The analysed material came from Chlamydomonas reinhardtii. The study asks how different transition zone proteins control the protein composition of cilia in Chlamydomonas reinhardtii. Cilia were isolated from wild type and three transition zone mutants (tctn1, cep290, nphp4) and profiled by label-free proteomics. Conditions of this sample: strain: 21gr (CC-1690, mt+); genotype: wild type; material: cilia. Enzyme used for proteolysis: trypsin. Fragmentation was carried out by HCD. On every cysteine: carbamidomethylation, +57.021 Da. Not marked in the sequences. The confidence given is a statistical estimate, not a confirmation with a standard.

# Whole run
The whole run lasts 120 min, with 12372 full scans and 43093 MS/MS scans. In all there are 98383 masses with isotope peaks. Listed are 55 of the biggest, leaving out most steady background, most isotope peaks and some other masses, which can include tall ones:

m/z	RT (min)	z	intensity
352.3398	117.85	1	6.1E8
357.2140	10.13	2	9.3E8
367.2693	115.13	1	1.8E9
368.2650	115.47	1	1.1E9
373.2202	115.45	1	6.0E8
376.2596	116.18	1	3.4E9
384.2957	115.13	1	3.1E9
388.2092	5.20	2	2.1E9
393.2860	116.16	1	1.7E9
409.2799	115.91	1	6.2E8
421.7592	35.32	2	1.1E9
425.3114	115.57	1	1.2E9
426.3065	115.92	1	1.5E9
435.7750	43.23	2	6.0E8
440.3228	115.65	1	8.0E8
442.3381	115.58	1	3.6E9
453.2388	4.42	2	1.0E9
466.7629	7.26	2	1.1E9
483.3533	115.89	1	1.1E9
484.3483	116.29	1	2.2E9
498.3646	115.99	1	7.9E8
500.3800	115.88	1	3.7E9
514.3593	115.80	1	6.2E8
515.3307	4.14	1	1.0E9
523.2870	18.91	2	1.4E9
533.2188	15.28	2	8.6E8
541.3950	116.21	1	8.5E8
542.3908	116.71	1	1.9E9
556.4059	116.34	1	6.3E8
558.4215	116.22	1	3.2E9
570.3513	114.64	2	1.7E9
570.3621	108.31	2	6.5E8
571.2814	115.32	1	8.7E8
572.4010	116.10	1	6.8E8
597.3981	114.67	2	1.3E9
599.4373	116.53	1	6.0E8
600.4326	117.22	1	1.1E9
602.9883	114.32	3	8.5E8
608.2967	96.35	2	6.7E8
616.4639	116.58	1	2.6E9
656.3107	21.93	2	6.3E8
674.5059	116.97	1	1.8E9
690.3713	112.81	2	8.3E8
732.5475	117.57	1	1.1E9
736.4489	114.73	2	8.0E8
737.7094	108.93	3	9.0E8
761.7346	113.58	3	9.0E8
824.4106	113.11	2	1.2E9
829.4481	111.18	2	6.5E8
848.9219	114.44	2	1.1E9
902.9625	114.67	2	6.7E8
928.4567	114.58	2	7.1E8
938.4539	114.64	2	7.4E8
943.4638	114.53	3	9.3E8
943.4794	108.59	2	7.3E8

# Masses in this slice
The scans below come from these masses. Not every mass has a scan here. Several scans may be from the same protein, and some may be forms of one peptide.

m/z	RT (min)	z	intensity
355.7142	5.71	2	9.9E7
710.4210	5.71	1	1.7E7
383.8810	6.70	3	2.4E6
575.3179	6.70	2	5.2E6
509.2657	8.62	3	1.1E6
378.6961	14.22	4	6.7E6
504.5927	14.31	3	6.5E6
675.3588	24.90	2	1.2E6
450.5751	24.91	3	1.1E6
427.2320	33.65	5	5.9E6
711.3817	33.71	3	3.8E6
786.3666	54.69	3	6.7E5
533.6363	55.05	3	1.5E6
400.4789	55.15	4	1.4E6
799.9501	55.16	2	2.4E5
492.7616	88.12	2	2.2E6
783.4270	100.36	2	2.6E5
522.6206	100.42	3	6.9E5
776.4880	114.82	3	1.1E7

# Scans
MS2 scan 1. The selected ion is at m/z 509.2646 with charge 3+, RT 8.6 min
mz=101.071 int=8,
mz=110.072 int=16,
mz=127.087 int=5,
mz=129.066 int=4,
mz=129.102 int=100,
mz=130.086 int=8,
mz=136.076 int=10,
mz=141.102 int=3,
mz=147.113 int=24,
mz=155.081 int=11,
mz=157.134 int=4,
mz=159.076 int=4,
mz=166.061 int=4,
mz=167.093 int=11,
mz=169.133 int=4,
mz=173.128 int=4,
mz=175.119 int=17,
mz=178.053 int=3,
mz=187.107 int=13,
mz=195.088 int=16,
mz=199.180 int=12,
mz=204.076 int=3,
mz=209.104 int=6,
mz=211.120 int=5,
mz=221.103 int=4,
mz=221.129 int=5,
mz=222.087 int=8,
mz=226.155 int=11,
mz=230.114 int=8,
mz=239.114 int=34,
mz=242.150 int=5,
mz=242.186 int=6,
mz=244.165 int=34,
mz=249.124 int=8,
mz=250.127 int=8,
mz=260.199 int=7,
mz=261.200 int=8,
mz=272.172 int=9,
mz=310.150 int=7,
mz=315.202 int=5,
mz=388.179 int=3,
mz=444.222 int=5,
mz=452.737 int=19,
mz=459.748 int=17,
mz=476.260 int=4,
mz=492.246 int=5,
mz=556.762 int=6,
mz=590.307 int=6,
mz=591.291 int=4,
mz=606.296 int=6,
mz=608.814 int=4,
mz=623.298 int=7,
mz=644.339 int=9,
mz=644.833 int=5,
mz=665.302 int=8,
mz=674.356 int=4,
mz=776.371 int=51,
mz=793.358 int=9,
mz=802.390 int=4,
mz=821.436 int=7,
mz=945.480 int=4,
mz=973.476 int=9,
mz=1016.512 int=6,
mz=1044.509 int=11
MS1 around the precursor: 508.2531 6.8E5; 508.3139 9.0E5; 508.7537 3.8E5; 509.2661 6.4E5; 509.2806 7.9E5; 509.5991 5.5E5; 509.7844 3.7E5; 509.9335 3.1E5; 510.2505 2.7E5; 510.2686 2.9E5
Assigned peaks:
m/z 129.102: y1-18
m/z 244.165: y2
m/z 239.114: b2
m/z 147.113: y1
m/z 110.072: Imm-H
m/z 226.155: y2-18
m/z 136.076: Imm-Y
m/z 644.339: y12^2
m/z 130.086: y1-17
m/z 310.150: b3
m/z 606.296: b11^2
m/z 556.762: b10^2
m/z 211.120: a2
m/z 315.202: y3
m/z 242.150: int. AVA
m/z 608.814: y11^2
m/z 221.103: b2-18
Ranked matches:
1. THAYEERPGAVAPK | 90%
Protein: Uncharacterized protein (CHLRE_08g375050v5, A8IZF3)

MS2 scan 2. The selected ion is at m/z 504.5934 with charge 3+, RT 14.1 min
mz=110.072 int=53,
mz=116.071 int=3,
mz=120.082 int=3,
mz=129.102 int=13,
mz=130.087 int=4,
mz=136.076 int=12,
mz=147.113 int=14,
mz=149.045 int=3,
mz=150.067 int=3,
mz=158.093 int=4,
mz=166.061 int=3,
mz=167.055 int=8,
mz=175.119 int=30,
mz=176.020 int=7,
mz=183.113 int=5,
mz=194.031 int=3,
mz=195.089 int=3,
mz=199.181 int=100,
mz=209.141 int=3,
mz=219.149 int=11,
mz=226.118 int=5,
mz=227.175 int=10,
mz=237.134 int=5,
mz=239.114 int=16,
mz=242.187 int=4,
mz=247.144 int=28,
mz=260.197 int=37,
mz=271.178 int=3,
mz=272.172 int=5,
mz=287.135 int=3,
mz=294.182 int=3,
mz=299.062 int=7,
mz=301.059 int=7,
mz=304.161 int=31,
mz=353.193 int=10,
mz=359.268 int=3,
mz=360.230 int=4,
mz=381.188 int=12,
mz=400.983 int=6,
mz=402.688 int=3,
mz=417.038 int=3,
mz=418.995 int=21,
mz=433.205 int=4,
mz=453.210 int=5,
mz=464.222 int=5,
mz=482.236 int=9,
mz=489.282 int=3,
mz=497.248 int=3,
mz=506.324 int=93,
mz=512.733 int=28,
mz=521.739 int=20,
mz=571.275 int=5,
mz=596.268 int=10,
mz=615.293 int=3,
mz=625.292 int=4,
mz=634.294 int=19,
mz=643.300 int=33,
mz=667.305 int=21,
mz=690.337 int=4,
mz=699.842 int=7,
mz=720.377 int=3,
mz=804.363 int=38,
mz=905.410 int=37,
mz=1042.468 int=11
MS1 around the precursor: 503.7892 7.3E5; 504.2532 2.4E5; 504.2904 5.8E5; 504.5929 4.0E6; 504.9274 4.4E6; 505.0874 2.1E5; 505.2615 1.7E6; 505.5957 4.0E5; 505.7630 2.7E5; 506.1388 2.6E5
Assigned peaks:
m/z 199.181: a2
m/z 110.072: Imm-H
m/z 804.363: y6
m/z 905.410: y7
m/z 643.300: y11^2
m/z 304.161: y2
m/z 175.119: y1
m/z 512.733: y8-18^2
m/z 667.305: y5
m/z 521.739: y8^2
m/z 634.294: y11-18^2
m/z 239.114: int. HT
m/z 136.076: Imm-Y
m/z 381.188: int. GSVH
m/z 1042.468: y8
m/z 227.175: b2
m/z 596.268: y4
m/z 699.842: y12^2
m/z 571.275: y9^2
m/z 453.210: y7^2
m/z 237.134: int. VH
m/z 158.093: y1-17
m/z 433.205: y3
m/z 402.688: y6^2
m/z 287.135: y2-17
m/z 209.141: int. VH-28
Ranked matches:
1. LIGSVHTHAYEER | 99%
Protein: Uncharacterized protein (CHLRE_08g375050v5, A8IZF3)

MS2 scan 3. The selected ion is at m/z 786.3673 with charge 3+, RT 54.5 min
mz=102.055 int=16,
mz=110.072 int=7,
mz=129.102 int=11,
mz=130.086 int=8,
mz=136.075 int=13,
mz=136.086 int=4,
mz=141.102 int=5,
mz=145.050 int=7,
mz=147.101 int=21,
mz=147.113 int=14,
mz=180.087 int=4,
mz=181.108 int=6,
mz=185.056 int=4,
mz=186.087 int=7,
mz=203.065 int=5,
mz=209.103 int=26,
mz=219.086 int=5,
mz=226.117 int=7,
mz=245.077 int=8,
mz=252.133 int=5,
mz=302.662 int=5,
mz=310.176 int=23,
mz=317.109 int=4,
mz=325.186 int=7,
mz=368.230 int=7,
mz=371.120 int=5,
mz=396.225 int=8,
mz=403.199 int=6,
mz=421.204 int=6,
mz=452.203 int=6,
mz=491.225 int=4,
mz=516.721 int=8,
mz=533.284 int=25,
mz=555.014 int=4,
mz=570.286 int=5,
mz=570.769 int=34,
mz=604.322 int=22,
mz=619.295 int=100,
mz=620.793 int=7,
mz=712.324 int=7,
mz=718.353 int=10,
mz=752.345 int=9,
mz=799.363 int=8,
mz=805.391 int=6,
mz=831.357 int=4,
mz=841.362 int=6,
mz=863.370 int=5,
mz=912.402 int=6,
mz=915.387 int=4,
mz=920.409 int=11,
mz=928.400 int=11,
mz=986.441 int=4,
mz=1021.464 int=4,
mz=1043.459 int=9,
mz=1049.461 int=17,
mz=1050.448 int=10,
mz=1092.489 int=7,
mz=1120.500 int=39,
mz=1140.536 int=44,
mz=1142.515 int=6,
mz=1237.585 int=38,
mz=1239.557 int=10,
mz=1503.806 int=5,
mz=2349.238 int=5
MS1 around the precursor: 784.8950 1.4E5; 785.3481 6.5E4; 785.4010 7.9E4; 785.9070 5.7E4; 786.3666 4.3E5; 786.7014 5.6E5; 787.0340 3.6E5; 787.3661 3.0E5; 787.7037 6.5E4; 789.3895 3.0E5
Assigned peaks:
m/z 619.295: y11^2
m/z 1140.536: y10
m/z 1120.500: b12
m/z 1237.585: y11
m/z 570.769: y10^2
m/z 209.103: b2
m/z 533.284: b6
m/z 310.176: y2
m/z 604.322: b7
m/z 1049.461: b11
m/z 102.055: Imm-E
m/z 147.113: y1
m/z 136.075: Imm-Y
m/z 920.409: b10
m/z 129.102: y1-18
m/z 718.353: b8
m/z 1043.459: y9
m/z 752.345: y6
m/z 396.225: int. PGGIA
m/z 516.721: b11-17^2
m/z 130.086: y1-17
m/z 245.077: int. DE
m/z 226.117: int. APG
m/z 186.087: int. AN
m/z 110.072: Imm-H
m/z 325.186: int. PGGI
m/z 452.203: b10-17^2
m/z 805.391: b9
m/z 181.108: a2
m/z 403.199: b9^2
m/z 421.204: y3-18
m/z 203.065: int. SD
m/z 302.662: b7^2
m/z 252.133: int. PPG
m/z 317.109: int. NSD
m/z 986.441: y8
m/z 185.056: int. SD-18
m/z 1021.464: a11
Ranked matches:
1. HAPGGIANSDEAPPGAYNAQEYK | 99%
Protein: Intraflagellar transport protein 46 (IFT46, A2T2X4)

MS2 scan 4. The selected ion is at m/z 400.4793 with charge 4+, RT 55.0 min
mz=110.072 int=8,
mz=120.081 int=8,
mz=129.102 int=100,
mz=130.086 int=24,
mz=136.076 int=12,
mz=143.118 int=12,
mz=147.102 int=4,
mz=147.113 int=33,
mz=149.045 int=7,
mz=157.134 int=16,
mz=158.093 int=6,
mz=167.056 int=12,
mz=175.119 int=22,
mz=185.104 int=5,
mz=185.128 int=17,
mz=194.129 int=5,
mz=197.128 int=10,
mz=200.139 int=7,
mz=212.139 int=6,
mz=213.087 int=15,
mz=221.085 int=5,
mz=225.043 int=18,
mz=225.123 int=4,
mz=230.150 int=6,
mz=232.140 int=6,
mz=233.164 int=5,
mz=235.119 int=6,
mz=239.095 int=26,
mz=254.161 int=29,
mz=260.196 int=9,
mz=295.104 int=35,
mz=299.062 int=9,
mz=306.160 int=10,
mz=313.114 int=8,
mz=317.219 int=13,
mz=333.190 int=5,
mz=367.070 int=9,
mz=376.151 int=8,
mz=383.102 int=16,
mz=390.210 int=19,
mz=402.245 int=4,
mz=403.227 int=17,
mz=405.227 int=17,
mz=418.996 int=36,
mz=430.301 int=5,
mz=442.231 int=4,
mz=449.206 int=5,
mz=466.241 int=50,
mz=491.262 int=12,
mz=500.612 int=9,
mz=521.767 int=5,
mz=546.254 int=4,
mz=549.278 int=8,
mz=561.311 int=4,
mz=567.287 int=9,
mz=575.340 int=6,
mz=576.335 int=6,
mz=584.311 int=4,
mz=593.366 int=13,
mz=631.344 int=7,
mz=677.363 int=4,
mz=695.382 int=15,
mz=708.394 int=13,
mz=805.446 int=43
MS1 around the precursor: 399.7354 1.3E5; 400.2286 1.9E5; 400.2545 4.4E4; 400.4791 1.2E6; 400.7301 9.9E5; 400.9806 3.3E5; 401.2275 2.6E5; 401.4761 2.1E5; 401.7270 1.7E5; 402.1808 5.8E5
Assigned peaks:
m/z 129.102: y1-18
m/z 466.241: int. PRPD
m/z 805.446: y7
m/z 147.113: y1
m/z 130.086: y1-17
m/z 403.227: y7^2
m/z 695.382: int. PRPDTK
m/z 317.219: y3
m/z 708.394: y6
m/z 593.366: y5
m/z 136.076: Imm-Y
m/z 197.128: b2
m/z 567.287: int. PRPDT
m/z 260.196: y2
m/z 500.612: y13^3
m/z 376.151: int. PDY
m/z 576.335: y5-17
m/z 430.301: y4
m/z 449.206: int. DYLG
m/z 442.231: int. PDTK
m/z 546.254: int. PDYLG
Ranked matches:
1. VPRPDTKPDYLGLK | 99%
Protein: Intraflagellar transport protein 46 (IFT46, A2T2X4)

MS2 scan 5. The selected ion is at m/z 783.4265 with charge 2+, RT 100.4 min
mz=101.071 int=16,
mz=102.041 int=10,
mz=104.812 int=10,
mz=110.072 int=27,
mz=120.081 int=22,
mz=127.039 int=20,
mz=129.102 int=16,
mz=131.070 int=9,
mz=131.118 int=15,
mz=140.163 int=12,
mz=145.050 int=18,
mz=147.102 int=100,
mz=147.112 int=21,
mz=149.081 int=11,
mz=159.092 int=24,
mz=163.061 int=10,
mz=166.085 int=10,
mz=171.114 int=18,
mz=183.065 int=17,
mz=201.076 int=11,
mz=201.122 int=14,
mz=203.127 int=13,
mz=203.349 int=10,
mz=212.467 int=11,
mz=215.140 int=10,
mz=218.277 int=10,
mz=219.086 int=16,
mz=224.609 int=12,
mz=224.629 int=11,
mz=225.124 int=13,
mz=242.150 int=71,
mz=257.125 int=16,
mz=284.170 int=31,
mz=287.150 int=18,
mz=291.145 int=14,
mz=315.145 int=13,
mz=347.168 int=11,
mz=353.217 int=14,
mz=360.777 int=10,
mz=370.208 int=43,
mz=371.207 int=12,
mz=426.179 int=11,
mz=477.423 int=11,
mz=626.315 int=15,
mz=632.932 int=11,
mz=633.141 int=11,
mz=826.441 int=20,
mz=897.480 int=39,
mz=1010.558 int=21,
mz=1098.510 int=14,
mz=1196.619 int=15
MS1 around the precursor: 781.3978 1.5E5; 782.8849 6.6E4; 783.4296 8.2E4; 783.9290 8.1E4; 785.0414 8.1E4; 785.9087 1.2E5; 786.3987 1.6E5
Assigned peaks:
m/z 242.150: b2
m/z 370.208: b3
m/z 897.480: y8
m/z 284.170: y2
m/z 110.072: Imm-H
m/z 159.092: Imm-W
m/z 147.112: y1
m/z 1010.558: y9
m/z 826.441: y7
m/z 101.071: Imm-Q
m/z 129.102: y1-18
m/z 1196.619: y10
m/z 626.315: y5
m/z 225.124: b2-17
m/z 371.207: int. WIA
Ranked matches:
1. IQQWIASINDIHK | 99%
Protein: Intraflagellar transport protein 46 (IFT46, A2T2X4)

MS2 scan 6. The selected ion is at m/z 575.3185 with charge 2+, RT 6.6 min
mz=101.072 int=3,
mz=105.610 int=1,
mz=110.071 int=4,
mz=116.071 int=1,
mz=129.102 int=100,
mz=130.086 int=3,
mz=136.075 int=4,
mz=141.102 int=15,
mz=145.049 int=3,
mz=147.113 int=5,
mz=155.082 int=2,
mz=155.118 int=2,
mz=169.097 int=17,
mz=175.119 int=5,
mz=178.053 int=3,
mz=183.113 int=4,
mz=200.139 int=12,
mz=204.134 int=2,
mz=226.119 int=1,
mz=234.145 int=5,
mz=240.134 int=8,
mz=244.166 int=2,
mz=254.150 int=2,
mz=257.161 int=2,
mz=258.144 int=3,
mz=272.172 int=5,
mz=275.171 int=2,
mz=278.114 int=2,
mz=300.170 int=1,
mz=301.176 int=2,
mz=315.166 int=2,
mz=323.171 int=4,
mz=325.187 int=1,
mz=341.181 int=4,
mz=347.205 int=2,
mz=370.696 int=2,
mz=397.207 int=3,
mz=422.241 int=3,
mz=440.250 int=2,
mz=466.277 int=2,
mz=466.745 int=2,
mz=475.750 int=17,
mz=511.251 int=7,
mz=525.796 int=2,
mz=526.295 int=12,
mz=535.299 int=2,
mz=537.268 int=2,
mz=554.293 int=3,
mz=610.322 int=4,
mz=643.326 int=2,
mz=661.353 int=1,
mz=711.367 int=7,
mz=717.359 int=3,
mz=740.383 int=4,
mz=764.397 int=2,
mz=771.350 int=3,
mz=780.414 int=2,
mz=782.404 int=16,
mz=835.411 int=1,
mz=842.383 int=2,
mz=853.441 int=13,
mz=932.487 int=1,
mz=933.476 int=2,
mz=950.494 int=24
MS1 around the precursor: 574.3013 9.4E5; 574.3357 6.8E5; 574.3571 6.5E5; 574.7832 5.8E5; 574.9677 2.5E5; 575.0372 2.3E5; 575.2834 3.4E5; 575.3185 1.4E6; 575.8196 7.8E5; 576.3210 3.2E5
Assigned peaks:
m/z 129.102: y1-18
m/z 950.494: y9
m/z 475.750: y9^2
m/z 782.404: y7
m/z 853.441: y8
m/z 200.139: b2
m/z 240.134: int. PAA
m/z 511.251: y4
m/z 711.367: y6
m/z 147.113: y1
m/z 234.145: y2
m/z 136.075: Imm-Y
m/z 341.181: int. PAAT
m/z 183.113: b2-17
m/z 610.322: y5
m/z 422.241: b5-17
m/z 397.207: y3
m/z 130.086: y1-17
m/z 554.293: int. PAATVN
m/z 315.166: int. TVN
m/z 933.476: y9-17
m/z 466.745: y9-18^2
m/z 764.397: y7-18
m/z 440.250: int. PAATV
m/z 932.487: y9-18
Ranked matches:
1. AKPAATVNYSK | 99%
Protein: Intraflagellar transport protein 46 (IFT46, A2T2X4)

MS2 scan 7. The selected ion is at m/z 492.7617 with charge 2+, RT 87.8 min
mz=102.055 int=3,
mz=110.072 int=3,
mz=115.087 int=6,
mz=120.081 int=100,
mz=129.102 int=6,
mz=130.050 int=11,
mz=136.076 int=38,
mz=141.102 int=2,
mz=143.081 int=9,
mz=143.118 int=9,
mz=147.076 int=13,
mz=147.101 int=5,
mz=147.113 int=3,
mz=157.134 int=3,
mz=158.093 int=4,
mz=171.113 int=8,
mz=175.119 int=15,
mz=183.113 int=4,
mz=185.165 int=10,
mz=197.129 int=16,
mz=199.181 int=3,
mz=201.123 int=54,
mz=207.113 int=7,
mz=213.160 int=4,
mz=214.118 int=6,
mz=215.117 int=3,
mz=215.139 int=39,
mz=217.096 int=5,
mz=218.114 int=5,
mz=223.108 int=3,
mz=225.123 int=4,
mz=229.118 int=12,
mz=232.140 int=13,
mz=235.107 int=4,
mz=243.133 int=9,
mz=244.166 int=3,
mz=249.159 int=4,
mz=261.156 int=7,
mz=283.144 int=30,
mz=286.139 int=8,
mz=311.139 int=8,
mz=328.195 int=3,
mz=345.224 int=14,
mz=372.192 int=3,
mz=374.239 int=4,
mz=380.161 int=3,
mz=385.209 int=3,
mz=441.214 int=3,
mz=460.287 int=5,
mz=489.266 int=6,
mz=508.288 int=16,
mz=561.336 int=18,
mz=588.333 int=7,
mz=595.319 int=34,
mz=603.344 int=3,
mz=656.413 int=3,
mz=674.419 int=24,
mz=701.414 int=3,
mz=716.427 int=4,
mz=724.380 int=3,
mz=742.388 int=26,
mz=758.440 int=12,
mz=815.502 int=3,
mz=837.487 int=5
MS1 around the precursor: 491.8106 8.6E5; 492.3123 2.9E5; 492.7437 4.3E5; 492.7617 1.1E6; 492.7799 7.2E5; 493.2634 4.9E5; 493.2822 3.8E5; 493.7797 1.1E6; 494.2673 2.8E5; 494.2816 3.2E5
Assigned peaks:
m/z 120.081: Imm-F
m/z 215.139: a2
m/z 136.076: Imm-Y
m/z 595.319: y5
m/z 742.388: y6
m/z 508.288: y4
m/z 175.119: y1
m/z 345.224: y3
m/z 232.140: y2
m/z 243.133: b2
m/z 143.118: int. IG-28
m/z 171.113: int. IG
m/z 207.113: int. FS-28
m/z 217.096: int. FS-18
m/z 225.123: b2-18
m/z 235.107: int. FS
m/z 158.093: y1-17
m/z 102.055: a1
m/z 328.195: y3-17
m/z 215.117: y2-17
m/z 724.380: y6-18
m/z 372.192: b3-18
Ranked matches:
1. ELFSYIGR | 99%
Protein: Intraflagellar transport protein 46 (IFT46, A2T2X4)
Looks chimeric with: FYITTALR (2+, m/z 492.78): b2 311.139, y4 460.287, y5 561.336, y6 674.419, y7 837.487

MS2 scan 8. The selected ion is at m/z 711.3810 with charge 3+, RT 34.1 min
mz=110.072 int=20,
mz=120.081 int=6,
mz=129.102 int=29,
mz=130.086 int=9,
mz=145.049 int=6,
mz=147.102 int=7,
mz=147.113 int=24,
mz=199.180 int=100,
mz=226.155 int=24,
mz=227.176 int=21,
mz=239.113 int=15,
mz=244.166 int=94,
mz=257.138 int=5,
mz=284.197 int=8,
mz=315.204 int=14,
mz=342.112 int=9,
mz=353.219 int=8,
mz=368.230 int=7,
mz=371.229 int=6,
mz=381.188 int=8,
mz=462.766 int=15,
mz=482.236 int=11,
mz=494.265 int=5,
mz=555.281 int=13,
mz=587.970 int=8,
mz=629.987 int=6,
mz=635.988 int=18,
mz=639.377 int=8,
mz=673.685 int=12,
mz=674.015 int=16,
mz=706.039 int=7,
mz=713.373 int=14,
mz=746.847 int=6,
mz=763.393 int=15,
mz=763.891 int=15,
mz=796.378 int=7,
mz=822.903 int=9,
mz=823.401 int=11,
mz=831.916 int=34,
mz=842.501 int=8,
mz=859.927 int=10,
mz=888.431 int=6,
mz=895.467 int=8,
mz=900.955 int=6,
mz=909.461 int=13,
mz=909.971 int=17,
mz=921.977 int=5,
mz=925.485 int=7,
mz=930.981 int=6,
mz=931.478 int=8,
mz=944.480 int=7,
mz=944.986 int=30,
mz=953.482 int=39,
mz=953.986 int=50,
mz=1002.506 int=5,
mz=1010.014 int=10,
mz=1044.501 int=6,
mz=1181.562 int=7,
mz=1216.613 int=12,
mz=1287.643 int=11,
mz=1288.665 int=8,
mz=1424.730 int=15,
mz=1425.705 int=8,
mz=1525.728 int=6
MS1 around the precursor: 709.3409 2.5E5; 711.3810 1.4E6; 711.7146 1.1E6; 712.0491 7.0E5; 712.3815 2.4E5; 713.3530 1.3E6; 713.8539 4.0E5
Compared with scan 1, this peptide measures about 606.35 Da heavier. Recurring here: scan 1's y1, y2 and y3. Moved by the same mass, divided by the ion's charge: scan 1's b10^2 to 859.927 (b16^2 here), b11^2 to 909.461 (b17^2 here).
Assigned peaks:
m/z 199.180: a2
m/z 244.166: y2
m/z 953.986: y18^2 M+1
m/z 953.482: y18^2
m/z 831.916: y15^2
m/z 944.986: b18^2
m/z 129.102: y1-18
m/z 226.155: y2-18
m/z 147.113: y1
m/z 227.176: b2
m/z 110.072: Imm-H
m/z 635.988: y18^3
m/z 909.971: b17^2 M+1
m/z 674.015: y19^3 M+1
m/z 462.766: y9^2
m/z 763.891: y14^2 M+1
m/z 239.113: int. HT
m/z 1424.730: y13
m/z 763.393: y14^2
m/z 315.204: y3
m/z 909.461: b17^2
m/z 673.685: y19^3
m/z 823.401: y15-17^2
m/z 859.927: b16^2
m/z 1010.014: y19^2
m/z 130.086: y1-17
m/z 381.188: int. GSVH
m/z 284.197: b3
m/z 639.377: y7
m/z 353.219: b4-18
m/z 944.480: y18-18^2
m/z 371.229: b4
m/z 900.955: b17-17^2
Ranked matches:
1. LIGSVHTHAYEERPGAVAPK | 99%
Protein: Uncharacterized protein (CHLRE_08g375050v5, A8IZF3)

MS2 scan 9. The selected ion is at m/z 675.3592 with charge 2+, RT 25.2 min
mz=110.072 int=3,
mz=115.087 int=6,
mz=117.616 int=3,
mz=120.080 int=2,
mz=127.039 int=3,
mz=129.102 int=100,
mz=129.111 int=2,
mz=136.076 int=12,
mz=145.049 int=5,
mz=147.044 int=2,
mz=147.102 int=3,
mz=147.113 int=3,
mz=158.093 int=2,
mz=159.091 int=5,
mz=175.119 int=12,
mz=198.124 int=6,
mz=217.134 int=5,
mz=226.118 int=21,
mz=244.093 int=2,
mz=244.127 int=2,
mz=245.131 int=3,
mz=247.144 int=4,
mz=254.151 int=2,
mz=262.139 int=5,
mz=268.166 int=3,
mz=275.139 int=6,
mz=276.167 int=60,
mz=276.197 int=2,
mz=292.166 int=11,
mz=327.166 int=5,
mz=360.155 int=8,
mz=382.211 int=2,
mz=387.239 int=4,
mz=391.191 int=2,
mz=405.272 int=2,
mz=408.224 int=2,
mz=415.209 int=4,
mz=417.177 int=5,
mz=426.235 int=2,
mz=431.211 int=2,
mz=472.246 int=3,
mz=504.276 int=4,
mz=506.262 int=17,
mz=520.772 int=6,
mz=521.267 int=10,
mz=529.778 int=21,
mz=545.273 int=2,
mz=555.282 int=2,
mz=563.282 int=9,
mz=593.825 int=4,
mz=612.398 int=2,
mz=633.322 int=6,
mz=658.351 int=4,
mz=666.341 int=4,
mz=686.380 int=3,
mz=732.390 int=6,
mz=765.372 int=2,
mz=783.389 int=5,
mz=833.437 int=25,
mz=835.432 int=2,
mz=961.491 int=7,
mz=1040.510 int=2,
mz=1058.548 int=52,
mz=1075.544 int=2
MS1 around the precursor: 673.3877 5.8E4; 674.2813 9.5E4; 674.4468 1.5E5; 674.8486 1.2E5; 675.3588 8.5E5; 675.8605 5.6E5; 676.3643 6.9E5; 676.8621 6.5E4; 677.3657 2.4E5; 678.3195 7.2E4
Assigned peaks:
m/z 276.167: y2
m/z 1058.548: y9
m/z 833.437: y7
m/z 529.778: y9^2
m/z 226.118: int. PQ
m/z 136.076: Imm-Y
m/z 175.119: y1
m/z 292.166: b2
m/z 521.267: y9-17^2
m/z 961.491: y8
m/z 275.139: b2-17
m/z 198.124: int. PQ-28
m/z 520.772: y9-18^2
m/z 633.322: y5
m/z 732.390: y6
m/z 327.166: int. PQT
m/z 504.276: y4
m/z 593.825: y10^2
m/z 415.209: b7-17^2
m/z 472.246: y8-18^2
m/z 158.093: y1-17
m/z 391.191: y3
m/z 426.235: int. PQTV
Ranked matches:
1. YKPQTVELDTR | 99%
Protein: Intraflagellar transport protein 46 (IFT46, A2T2X4)

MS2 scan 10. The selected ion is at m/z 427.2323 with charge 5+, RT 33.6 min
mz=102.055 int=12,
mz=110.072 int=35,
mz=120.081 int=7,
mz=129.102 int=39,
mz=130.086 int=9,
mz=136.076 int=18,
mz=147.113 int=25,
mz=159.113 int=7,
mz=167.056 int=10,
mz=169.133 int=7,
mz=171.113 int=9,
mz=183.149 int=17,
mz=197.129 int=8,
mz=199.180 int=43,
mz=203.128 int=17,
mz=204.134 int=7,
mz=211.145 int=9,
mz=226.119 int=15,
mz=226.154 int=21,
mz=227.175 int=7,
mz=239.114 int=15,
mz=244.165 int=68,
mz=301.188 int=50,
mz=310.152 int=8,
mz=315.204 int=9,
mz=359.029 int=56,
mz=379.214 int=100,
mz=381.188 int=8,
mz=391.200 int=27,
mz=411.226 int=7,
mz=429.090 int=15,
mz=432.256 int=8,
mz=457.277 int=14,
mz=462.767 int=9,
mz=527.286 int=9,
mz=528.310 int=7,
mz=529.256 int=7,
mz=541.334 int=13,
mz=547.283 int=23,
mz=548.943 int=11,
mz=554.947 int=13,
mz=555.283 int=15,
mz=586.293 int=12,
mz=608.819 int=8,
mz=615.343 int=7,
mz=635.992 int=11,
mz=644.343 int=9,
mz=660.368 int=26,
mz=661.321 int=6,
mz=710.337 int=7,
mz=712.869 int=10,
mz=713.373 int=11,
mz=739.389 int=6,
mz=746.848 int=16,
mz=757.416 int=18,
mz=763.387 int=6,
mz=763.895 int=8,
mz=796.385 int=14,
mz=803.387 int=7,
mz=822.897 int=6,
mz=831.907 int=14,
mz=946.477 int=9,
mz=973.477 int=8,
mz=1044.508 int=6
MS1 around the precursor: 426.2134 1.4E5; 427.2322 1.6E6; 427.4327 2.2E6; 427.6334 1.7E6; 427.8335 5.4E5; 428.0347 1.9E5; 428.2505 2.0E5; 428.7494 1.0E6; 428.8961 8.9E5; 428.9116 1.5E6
The same neutral mass as scan 8, at another charge. Recurring here: scan 8's b2, y1, y2, y3, y9^2, y14^2, y15^2 and y18^3.
Assigned peaks:
m/z 244.165: y2
m/z 199.180: a2
m/z 129.102: y1-18
m/z 110.072: Imm-H
m/z 147.113: y1
m/z 226.154: y2-18
m/z 136.076: Imm-Y
m/z 226.119: int. PGA
m/z 555.283: y15^3 M+1
m/z 831.907: y15^2
m/z 554.947: y15^3
m/z 102.055: Imm-E
m/z 713.373: y13^2 M+1
m/z 635.992: y18^3
m/z 712.869: y13^2
m/z 644.343: y12^2
m/z 130.086: y1-17
m/z 315.204: y3
m/z 527.286: y10^2
m/z 462.767: y9^2
m/z 381.188: int. GSVH
m/z 310.152: int. THA
m/z 608.819: y11^2
m/z 763.895: y14^2 M+1
m/z 227.175: b2
m/z 763.387: y14^2
Ranked matches:
1. LIGSVHTHAYEERPGAVAPK | 99%
Protein: Uncharacterized protein (CHLRE_08g375050v5, A8IZF3)

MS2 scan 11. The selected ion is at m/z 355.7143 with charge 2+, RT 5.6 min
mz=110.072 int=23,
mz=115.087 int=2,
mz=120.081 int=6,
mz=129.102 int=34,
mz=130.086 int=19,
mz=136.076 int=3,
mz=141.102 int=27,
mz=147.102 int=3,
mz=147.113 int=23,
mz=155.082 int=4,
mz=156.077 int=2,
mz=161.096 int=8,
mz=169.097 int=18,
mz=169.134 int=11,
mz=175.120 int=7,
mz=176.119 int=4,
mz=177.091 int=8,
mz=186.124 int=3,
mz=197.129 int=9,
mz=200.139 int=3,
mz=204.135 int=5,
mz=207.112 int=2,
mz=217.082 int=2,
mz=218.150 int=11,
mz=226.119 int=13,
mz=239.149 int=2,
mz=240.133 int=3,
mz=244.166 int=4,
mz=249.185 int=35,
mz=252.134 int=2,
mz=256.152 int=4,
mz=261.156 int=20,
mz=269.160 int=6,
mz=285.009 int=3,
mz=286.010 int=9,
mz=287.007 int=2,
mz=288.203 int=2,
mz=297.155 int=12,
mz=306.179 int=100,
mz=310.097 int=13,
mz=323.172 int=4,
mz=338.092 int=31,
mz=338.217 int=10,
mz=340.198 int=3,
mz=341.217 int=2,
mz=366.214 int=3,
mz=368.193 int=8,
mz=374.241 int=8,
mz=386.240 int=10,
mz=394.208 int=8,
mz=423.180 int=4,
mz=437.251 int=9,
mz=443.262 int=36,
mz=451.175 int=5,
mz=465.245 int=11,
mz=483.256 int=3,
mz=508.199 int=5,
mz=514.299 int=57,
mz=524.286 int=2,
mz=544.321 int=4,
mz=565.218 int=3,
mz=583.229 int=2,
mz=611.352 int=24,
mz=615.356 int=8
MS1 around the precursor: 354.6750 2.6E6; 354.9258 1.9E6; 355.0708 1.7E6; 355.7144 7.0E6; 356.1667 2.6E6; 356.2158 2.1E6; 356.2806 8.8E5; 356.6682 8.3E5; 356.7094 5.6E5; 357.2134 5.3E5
Assigned peaks:
m/z 306.179: y7^2
m/z 514.299: y6
m/z 443.262: y5
m/z 129.102: y1-18
m/z 141.102: int. PA-28
m/z 611.352: y7
m/z 147.113: y1
m/z 130.086: y1-17
m/z 169.097: int. PA
m/z 226.119: int. PAG
m/z 297.155: int. AGPA
m/z 465.245: int. PAGPAA
m/z 169.134: a2
m/z 218.150: y2
m/z 386.240: y4
m/z 197.129: b2
m/z 394.208: int. PAGPA
m/z 323.172: int. PAGP
m/z 155.082: int. GP
m/z 240.133: int. PAA
m/z 200.139: y2-18
Ranked matches:
1. VPAGPAAK | 99%
Protein: Uncharacterized protein (CHLRE_08g375050v5, A8IZF3)

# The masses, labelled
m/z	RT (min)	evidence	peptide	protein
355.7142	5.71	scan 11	VPAGPAAK	Uncharacterized protein (A8IZF3)
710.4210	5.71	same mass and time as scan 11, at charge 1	VPAGPAAK	Uncharacterized protein (A8IZF3)
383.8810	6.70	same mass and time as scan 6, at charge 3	AKPAATVNYSK	IFT46
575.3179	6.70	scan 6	AKPAATVNYSK	IFT46
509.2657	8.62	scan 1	THAYEERPGAVAPK	Uncharacterized protein (A8IZF3)
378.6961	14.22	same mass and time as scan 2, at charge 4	LIGSVHTHAYEER	Uncharacterized protein (A8IZF3)
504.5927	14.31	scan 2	LIGSVHTHAYEER	Uncharacterized protein (A8IZF3)
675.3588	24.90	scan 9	YKPQTVELDTR	IFT46
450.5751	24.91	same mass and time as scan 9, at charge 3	YKPQTVELDTR	IFT46
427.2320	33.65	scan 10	LIGSVHTHAYEERPGAVAPK	Uncharacterized protein (A8IZF3)
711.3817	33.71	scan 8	LIGSVHTHAYEERPGAVAPK	Uncharacterized protein (A8IZF3)
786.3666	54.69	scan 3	HAPGGIANSDEAPPGAYNAQEYK	IFT46
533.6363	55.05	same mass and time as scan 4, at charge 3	VPRPDTKPDYLGLK	IFT46
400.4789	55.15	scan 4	VPRPDTKPDYLGLK	IFT46
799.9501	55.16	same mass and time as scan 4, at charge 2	VPRPDTKPDYLGLK	IFT46
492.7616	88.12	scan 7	ELFSYIGR	IFT46
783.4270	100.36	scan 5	IQQWIASINDIHK	IFT46
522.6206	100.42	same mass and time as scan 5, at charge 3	IQQWIASINDIHK	IFT46
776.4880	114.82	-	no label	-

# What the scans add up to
- Scans 1, 2, 8, 10 and 11: 4 peptides of Uncharacterized protein (CHLRE_08g375050v5, A8IZF3). These scans cover residues 30-57 of its 287 residues.
- Scans 3, 4, 5, 6, 7 and 9: 6 peptides of Intraflagellar transport protein 46 (IFT46, A2T2X4). These scans cover residues 86-108, 118-136, 157-170 and 218-241 of its 344 residues.